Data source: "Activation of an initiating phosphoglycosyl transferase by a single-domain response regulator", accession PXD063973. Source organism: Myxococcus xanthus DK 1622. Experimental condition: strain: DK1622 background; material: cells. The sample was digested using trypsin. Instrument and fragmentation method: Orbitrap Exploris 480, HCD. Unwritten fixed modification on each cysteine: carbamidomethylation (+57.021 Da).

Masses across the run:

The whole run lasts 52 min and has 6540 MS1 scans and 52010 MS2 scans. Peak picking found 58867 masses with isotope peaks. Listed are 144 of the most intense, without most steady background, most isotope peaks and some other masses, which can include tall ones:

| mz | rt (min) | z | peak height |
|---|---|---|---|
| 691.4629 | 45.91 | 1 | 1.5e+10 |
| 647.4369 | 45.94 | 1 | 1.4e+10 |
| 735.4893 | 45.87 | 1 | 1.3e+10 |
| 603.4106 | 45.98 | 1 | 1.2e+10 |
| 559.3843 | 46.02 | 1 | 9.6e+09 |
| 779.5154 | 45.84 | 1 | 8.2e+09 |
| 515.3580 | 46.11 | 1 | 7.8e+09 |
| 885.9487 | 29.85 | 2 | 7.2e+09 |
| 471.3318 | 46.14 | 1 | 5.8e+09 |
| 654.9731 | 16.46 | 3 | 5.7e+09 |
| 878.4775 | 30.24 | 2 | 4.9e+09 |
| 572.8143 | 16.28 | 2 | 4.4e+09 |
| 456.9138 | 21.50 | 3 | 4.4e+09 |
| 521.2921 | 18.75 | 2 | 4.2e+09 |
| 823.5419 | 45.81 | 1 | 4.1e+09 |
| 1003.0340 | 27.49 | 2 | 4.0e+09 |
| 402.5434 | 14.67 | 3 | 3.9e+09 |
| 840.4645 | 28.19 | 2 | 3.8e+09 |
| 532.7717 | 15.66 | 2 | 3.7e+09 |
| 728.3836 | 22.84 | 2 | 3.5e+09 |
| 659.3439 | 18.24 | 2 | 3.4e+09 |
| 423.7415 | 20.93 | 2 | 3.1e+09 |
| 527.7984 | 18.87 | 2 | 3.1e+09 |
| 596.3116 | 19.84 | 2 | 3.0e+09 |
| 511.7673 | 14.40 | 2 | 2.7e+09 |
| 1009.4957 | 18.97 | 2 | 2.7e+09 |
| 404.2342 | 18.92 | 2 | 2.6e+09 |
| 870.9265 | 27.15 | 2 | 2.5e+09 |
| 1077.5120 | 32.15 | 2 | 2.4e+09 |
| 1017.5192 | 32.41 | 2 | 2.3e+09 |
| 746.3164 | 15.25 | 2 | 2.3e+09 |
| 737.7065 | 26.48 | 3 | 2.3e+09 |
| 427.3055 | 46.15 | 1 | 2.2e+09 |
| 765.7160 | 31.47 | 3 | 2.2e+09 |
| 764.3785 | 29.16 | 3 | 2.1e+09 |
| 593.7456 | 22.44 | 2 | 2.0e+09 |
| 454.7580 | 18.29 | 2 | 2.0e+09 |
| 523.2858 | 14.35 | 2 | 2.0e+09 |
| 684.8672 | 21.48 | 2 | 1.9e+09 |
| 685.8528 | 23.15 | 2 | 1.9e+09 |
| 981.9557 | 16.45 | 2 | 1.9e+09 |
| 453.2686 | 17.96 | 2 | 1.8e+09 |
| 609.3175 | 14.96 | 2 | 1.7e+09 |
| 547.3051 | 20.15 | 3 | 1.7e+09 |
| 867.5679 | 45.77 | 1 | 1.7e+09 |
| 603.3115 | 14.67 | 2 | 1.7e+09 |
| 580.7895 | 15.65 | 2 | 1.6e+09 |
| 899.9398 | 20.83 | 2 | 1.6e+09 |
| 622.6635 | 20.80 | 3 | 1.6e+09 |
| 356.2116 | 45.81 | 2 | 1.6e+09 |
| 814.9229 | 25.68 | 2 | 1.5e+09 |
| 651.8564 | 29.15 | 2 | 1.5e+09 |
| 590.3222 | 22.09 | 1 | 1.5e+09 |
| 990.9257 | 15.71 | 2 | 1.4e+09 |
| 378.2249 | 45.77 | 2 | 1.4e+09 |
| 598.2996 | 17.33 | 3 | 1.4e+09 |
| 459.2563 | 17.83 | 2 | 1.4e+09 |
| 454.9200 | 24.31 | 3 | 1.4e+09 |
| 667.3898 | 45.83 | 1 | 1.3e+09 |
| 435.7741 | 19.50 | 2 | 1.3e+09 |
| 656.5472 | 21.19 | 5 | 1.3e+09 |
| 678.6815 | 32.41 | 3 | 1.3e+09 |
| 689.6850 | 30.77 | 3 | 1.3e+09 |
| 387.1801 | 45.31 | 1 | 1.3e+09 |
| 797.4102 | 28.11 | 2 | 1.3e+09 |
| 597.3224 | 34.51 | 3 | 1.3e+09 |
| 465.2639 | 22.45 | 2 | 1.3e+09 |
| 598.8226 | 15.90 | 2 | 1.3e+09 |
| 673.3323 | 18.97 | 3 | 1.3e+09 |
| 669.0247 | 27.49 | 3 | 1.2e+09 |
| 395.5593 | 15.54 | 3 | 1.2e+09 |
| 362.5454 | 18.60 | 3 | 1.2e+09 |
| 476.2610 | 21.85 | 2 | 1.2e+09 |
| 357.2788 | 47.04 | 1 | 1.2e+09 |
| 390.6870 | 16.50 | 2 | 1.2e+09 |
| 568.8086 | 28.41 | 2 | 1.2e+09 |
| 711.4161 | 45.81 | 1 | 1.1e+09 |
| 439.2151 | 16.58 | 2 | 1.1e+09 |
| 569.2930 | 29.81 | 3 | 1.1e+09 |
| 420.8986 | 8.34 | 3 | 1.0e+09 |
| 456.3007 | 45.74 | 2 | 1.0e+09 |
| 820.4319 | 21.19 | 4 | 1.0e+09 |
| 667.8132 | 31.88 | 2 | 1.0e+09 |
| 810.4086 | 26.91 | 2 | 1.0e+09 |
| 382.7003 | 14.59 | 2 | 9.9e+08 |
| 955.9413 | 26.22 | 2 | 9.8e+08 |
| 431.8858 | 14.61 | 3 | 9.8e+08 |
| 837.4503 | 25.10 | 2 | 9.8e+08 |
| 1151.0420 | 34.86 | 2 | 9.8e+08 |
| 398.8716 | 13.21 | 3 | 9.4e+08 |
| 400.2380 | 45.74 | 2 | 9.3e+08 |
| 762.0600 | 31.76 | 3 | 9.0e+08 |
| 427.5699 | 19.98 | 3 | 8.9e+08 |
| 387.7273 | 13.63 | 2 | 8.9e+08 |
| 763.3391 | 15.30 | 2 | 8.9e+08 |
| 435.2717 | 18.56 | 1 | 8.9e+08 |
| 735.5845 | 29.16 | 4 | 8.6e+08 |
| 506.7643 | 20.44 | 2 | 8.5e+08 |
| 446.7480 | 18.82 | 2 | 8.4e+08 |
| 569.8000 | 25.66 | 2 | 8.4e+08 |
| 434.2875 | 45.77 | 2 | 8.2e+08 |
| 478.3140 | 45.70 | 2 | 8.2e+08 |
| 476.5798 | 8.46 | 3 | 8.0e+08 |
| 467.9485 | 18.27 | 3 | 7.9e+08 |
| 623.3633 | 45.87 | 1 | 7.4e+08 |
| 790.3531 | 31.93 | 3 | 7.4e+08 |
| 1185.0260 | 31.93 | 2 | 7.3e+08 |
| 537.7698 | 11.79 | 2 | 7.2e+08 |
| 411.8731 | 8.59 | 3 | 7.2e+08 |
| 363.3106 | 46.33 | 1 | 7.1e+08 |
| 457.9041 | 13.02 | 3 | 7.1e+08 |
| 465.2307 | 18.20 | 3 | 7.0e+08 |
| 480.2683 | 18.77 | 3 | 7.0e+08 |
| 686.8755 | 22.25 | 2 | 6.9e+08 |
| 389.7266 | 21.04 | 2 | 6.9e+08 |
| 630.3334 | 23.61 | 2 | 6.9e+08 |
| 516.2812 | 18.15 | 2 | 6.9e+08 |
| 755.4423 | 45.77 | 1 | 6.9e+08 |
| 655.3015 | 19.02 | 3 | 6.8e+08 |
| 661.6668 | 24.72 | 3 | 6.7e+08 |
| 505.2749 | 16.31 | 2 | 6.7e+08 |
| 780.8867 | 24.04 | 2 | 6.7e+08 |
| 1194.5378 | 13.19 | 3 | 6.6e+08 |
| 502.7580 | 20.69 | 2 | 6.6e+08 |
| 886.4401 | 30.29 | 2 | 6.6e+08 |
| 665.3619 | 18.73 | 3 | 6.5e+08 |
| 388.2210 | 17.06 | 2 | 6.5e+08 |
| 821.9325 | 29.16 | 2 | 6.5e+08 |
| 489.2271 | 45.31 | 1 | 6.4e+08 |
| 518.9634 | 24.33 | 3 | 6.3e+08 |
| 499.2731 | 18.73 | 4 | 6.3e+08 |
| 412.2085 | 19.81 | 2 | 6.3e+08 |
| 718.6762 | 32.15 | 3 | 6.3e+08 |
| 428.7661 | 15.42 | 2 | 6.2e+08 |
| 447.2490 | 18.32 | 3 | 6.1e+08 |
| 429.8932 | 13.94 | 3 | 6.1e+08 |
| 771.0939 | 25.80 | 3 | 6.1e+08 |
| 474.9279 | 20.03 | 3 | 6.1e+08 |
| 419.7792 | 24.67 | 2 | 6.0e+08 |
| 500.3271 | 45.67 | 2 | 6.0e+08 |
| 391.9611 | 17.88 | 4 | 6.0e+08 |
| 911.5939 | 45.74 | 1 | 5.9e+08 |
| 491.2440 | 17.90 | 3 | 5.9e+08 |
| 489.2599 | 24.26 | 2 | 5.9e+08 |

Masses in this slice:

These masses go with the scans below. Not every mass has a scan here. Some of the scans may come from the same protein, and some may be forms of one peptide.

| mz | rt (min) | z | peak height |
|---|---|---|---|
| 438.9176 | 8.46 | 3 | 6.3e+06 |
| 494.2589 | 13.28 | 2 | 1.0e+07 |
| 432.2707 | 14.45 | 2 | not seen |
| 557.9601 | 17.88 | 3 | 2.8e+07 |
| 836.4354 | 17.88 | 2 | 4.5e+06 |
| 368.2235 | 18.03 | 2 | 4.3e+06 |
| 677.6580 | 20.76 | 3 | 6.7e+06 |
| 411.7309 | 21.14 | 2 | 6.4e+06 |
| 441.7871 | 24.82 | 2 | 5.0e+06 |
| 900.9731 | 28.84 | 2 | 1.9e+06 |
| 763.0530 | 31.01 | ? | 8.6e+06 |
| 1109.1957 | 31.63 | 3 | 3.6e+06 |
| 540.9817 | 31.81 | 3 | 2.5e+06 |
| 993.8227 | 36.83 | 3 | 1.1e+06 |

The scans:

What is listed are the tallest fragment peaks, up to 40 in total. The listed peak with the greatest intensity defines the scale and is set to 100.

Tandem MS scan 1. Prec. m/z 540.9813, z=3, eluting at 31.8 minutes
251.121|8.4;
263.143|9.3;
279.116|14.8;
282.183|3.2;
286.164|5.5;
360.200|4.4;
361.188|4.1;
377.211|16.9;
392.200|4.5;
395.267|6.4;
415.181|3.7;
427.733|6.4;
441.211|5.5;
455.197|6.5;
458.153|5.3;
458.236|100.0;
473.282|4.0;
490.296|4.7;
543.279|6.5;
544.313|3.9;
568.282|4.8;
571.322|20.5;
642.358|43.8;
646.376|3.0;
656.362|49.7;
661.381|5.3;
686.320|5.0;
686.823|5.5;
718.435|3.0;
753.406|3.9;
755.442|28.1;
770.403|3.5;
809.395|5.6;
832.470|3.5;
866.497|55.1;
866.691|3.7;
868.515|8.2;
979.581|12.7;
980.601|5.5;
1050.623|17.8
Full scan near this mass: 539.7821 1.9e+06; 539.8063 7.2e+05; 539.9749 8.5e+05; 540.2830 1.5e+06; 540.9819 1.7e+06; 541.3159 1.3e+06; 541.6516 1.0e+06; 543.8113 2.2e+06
What it could be:
* KLDGELPILALPADR (high)
Source protein: Non-ribosomal peptide synthetase (mchB, Q1D517)
Explained peaks:
ion	m/z
y3	361.188
y4	458.236
y5	571.322
y5++	286.164
y6	642.358
y7	755.442
b5	543.279
b6	656.362
b7++	377.211
b8	866.497
b9	979.581
b9++	490.296
b10	1050.623
y4-NH3	441.211
internal ALP	282.183
internal PILA	395.267
internal LDGE	415.181

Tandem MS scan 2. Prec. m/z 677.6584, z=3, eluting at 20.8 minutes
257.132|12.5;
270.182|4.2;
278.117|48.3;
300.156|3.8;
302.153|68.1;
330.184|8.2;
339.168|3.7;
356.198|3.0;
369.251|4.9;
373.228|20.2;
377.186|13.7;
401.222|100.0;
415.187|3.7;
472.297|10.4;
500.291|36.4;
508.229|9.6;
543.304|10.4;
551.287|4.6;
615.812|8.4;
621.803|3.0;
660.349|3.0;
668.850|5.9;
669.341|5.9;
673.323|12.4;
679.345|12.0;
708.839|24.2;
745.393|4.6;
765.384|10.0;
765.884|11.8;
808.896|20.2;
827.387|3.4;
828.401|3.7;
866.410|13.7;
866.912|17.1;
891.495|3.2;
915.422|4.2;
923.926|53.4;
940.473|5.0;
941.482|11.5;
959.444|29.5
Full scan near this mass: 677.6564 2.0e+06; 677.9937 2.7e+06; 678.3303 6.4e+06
What it could be:
* LADDSLADEERAQLEEAR (high)
Source protein: Uncharacterized protein (MXAN_0572, Q1DET2)
Explained peaks:
ion	m/z
y6	745.393
y9++	551.287
y10++	615.812
y11++	673.323
y12++	708.839
y13++	765.384
y14++	808.896
y15++	866.410
y16++	923.926
y17++	959.444
b3	300.156
b4	415.187
y16-NH3++	915.422
y13++ iso1	765.884
y15++ iso1	866.912

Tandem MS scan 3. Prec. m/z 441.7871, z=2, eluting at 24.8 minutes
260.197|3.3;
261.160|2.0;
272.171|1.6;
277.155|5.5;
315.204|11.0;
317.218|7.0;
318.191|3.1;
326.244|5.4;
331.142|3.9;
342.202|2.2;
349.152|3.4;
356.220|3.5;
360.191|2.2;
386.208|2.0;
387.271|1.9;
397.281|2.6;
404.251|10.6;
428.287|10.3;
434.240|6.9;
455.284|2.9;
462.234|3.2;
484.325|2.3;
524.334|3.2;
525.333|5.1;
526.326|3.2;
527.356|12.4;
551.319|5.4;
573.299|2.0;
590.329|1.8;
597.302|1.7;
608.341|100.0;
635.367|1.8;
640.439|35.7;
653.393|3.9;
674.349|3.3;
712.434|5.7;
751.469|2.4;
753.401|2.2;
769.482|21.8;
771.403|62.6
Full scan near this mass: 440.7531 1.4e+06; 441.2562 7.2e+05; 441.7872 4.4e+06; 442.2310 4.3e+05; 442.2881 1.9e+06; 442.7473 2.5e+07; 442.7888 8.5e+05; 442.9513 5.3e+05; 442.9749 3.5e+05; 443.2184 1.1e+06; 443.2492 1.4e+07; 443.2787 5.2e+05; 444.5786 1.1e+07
What it could be:
* IEIVLAPK (high)
Source protein: Chemotaxis protein MotB (MXAN_0855, Q1DE07)
Explained peaks:
ion	m/z
y3	315.204
y4	428.287
y5	527.356
y6	640.439
y7	769.482
b3	356.220
b4	455.284
y7-H2O	751.469
internal IVL	326.244
internal EIV	342.202
internal IVLA	397.281
Looks chimeric with: LYGFSGLK [z=2] - y2 260.197, b2 277.155, y3 317.218, y4 404.251, y5 551.319, y6 608.341, y7 771.403

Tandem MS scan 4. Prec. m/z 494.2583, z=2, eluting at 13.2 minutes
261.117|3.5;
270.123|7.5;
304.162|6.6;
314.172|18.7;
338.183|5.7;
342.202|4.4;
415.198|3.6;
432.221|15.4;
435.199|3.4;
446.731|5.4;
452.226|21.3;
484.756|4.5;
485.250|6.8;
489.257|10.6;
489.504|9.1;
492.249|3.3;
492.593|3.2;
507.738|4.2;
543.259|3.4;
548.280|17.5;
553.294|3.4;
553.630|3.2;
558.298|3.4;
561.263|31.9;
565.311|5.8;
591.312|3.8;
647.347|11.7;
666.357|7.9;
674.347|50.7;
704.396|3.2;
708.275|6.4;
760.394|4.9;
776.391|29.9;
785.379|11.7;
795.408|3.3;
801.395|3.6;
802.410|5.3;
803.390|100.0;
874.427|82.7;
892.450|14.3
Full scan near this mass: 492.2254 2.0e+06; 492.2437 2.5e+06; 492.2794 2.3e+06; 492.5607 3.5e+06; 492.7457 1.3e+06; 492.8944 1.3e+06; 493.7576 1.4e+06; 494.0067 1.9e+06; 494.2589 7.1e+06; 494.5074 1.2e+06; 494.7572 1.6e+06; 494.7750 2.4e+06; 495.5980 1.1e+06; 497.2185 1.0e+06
What it could be:
* IAELEQER (high)
Source protein: Chemotaxis protein MotB (MXAN_0855, Q1DE07)
Explained peaks:
ion	m/z
y2	304.162
y3	432.221
y4	561.263
y5	674.347
y6	803.390
y7	874.427
b3	314.172
y3-NH3	415.198
y6-H2O	785.379
parent-H2O++	485.250
Looks chimeric with: QWSHGEVKKPETINYR [z=4] - y2 338.183, y3 452.226, y4 565.311, y5 666.357, y7 892.450

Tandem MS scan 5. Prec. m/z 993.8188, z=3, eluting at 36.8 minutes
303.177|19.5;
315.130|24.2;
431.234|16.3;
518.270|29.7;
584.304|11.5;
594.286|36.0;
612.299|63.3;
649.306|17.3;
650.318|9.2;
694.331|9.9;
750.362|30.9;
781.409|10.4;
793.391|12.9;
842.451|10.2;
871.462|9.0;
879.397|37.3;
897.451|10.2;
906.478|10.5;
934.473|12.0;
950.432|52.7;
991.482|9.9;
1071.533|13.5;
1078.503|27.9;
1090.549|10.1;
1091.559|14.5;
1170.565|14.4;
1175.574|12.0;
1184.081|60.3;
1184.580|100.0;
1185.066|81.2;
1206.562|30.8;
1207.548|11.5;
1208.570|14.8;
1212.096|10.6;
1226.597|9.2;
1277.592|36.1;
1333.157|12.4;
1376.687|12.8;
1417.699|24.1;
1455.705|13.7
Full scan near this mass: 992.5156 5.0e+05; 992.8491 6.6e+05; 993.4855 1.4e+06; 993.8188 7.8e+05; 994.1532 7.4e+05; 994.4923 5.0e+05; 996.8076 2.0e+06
What it could be:
* GEQPSLPPVTGSYAAFVAQQAETMSGAAGR as its M+1 isotope (fairly high)
Source protein: Non-ribosomal peptide synthetase (mchB, Q1D517)
Explained peaks:
ion	m/z
y3	303.177
y5	431.234
y6	518.270
y7	649.306
y8	750.362
y9	879.397
y10	950.432
y11	1078.503
y12	1206.562
y13	1277.592
y24++	1184.081
b3	315.130
b6	612.299
b15	1455.705
y24-NH3++	1175.574
b6-H2O	594.286
a6	584.304
y24++ iso1	1184.580

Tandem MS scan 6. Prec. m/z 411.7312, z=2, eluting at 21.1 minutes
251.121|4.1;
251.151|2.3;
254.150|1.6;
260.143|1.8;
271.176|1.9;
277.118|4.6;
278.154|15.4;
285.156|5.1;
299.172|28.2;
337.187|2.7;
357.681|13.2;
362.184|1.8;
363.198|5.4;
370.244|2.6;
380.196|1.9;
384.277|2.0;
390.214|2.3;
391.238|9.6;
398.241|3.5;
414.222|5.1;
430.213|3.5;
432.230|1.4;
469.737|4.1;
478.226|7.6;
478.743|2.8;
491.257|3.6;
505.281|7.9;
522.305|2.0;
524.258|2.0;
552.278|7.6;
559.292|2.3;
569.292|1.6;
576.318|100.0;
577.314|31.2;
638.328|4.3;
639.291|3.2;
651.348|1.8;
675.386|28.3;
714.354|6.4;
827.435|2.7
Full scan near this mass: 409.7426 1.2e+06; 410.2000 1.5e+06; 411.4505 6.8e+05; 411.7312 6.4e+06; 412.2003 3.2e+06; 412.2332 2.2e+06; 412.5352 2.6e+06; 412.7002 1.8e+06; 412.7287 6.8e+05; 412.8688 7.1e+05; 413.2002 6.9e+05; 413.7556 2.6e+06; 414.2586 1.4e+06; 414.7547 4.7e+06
What it could be: no peptide assigned

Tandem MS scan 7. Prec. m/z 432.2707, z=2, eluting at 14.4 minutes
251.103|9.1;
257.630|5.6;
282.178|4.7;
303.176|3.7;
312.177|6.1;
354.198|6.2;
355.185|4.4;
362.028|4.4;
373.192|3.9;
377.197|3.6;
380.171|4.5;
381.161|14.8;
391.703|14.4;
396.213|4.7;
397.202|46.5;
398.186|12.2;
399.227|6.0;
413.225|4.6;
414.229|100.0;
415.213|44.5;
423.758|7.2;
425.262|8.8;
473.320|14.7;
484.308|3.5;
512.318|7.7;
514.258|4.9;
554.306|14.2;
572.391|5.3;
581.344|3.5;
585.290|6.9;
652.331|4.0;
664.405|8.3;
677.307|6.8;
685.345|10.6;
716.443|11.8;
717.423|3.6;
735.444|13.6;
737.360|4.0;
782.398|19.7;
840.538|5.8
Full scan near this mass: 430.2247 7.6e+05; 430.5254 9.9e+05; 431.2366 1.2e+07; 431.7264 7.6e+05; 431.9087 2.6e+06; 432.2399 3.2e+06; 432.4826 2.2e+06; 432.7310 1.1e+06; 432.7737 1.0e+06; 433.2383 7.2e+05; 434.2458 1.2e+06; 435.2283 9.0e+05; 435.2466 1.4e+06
What it could be:
* KAYIAGLK (fairly high)
Source protein: Uncharacterized protein (MXAN_0572, Q1DET2)
Explained peaks:
ion	m/z
y6	664.405
y7	735.444
b7	717.423
y5-NH3	484.308
parent-NH3++	423.758

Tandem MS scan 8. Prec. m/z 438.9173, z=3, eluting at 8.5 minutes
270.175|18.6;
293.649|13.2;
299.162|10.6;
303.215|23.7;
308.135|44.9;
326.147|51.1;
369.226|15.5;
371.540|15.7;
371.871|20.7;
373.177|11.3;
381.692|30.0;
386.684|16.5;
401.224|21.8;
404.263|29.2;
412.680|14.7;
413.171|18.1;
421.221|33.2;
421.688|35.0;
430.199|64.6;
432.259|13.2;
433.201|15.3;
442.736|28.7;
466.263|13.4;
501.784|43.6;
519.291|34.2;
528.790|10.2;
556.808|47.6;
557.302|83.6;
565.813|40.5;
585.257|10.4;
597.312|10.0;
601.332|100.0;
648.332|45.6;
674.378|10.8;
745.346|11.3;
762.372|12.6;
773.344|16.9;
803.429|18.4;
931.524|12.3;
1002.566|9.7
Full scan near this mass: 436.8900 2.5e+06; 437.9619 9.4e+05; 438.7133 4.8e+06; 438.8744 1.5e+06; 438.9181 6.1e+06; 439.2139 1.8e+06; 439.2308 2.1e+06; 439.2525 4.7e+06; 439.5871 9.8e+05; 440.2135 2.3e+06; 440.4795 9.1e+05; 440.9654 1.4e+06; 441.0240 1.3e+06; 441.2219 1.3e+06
What it could be:
* LAQAKEELEKR (high)
Source protein: Chemotaxis protein MotB (MXAN_0855, Q1DE07)
Explained peaks:
ion	m/z
y2	303.215
y3	432.259
y5	674.378
y6	803.429
y7	931.524
y7++	466.263
y8	1002.566
y8++	501.784
y9++	565.813
y10++	601.332
y10+++	401.224
y9-H2O++	556.808
y9-NH3++	557.302

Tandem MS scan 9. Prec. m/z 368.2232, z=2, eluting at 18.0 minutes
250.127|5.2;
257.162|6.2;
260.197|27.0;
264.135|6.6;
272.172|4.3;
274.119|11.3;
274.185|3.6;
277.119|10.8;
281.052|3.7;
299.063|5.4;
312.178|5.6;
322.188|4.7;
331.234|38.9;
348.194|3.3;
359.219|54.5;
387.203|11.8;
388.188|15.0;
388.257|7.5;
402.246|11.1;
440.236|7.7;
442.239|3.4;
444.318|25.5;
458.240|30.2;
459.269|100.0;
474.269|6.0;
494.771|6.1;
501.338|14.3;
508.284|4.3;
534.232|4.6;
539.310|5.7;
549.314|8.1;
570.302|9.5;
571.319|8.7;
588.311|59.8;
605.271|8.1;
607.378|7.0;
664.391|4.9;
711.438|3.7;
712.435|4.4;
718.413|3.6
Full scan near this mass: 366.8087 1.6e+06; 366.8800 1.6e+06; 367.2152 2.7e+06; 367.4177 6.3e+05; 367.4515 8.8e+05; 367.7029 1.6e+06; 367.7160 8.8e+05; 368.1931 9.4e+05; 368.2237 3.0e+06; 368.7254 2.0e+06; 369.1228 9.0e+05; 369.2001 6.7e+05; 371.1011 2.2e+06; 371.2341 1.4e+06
What it could be:
* AYIAGLK (fairly high)
Source protein: Uncharacterized protein (MXAN_0572, Q1DET2)
Explained peaks:
ion	m/z
y2	260.197
y4	388.257
y5	501.338
y6	664.391
b3	348.194
b5-H2O	458.240
b6-H2O	571.319
parent-H2O++	359.219

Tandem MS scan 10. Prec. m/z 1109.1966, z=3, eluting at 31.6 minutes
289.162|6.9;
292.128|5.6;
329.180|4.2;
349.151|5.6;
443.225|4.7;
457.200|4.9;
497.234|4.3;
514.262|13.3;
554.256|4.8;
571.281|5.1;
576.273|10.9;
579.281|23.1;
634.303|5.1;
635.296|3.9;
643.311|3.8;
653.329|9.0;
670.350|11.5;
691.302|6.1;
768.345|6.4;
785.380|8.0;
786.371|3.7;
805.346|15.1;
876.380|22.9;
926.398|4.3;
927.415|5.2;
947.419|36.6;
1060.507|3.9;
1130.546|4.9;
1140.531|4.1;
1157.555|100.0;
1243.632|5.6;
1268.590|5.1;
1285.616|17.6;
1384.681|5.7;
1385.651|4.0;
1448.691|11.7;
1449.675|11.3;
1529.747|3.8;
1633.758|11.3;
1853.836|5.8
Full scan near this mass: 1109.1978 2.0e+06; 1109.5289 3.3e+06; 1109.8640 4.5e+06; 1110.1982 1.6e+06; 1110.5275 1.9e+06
What it could be:
* SLQNAGVDPTFLSAAGYGQYQPIAANDSAENR (high)
Source protein: Chemotaxis protein MotB (MXAN_0855, Q1DE07)
Explained peaks:
ion	m/z
y2	289.162
y5	576.273
y6	691.302
y7	805.346
y8	876.380
y9	947.419
y10	1060.507
y11	1157.555
y11++	579.281
y12	1285.616
y12++	643.311
y13	1448.691
y15	1633.758
y17	1853.836
y17++	927.415
b3	329.180
b4	443.225
b5	514.262
b6	571.281
b7	670.350
b8	785.380
b11	1130.546
b12	1243.632
b16	1529.747
y11-NH3	1140.531
y12-NH3	1268.590
y12-H2O++	634.303
b5-NH3	497.234
b6-NH3	554.256
b7-NH3	653.329
b8-NH3	768.345
b14-NH3	1384.681
internal QY	292.128
internal YGQ	349.151

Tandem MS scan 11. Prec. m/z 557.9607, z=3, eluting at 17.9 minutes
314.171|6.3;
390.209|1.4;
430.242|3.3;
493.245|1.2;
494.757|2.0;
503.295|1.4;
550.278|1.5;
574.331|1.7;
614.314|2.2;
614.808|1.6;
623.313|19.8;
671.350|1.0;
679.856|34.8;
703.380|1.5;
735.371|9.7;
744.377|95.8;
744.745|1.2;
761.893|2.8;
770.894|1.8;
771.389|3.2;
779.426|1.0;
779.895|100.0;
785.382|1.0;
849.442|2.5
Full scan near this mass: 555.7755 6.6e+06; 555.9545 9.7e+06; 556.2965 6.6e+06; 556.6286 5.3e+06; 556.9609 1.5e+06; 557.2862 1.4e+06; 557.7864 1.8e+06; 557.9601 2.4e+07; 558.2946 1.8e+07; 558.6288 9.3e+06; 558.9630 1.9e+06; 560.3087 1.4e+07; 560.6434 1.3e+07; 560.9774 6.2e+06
What it could be:
* IAELEQEREALNTR (high)
Source protein: Chemotaxis protein MotB (MXAN_0855, Q1DE07)
Explained peaks:
ion	m/z
y3	390.209
y4	503.295
y5	574.331
y6	703.380
y7++	430.242
y10++	623.313
y11++	679.856
y12++	744.377
y13++	779.895
b3	314.171
y9-NH3++	550.278
y10-H2O++	614.314
y12-H2O++	735.371
y13-H2O++	770.894
y13-NH3++	771.389

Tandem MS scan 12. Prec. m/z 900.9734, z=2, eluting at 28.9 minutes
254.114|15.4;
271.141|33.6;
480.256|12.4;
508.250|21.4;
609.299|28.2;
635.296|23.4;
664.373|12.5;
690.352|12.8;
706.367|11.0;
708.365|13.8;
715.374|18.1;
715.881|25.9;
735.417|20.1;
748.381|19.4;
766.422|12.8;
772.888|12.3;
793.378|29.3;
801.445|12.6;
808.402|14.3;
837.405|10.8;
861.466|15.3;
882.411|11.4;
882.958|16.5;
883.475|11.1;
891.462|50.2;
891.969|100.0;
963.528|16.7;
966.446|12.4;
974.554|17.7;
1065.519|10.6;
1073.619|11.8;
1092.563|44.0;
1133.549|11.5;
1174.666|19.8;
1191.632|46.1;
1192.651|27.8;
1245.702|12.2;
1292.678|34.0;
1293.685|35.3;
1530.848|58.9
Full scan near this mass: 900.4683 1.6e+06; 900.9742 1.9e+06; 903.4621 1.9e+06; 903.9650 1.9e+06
What it could be: no peptide assigned

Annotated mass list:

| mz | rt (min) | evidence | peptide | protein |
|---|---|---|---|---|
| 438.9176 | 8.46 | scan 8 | LAQAKEELEKR | Chemotaxis protein MotB (Q1DE07) |
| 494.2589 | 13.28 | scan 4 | IAELEQER | Chemotaxis protein MotB (Q1DE07) |
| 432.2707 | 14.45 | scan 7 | KAYIAGLK | Uncharacterized protein (Q1DET2) |
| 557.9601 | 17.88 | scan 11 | IAELEQEREALNTR | Chemotaxis protein MotB (Q1DE07) |
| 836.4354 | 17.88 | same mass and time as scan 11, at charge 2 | IAELEQEREALNTR | Chemotaxis protein MotB (Q1DE07) |
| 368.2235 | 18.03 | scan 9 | AYIAGLK | Uncharacterized protein (Q1DET2) |
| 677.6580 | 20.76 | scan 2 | LADDSLADEERAQLEEAR | Uncharacterized protein (Q1DET2) |
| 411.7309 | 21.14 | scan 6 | unknown | - |
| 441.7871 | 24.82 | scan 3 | IEIVLAPK | Chemotaxis protein MotB (Q1DE07) |
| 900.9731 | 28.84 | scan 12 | unknown | - |
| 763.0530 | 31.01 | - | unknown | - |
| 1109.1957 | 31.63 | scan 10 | SLQNAGVDPTFLSAAGYGQYQPIAANDSAENR | Chemotaxis protein MotB (Q1DE07) |
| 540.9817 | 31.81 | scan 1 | KLDGELPILALPADR | mchB |
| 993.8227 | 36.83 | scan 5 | GEQPSLPPVTGSYAAFVAQQAETMSGAAGR as its M+1 isotope | mchB |

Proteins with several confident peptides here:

- Scans 1 and 5: 2 peptides of Non-ribosomal peptide synthetase (mchB, Q1D517). These scans cover residues 190-219 and 228-242 of its 3048 residues.
- Scans 2, 7 and 9: 3 peptides of Uncharacterized protein (MXAN_0572, Q1DET2). These scans cover residues 133-140 and 190-207 of its 276 residues.
- Scans 3, 4, 8, 10 and 11: 5 peptides of Chemotaxis protein MotB (MXAN_0855, Q1DE07). These scans cover residues 59-72, 111-121, 223-254 and 260-267 of its 267 residues.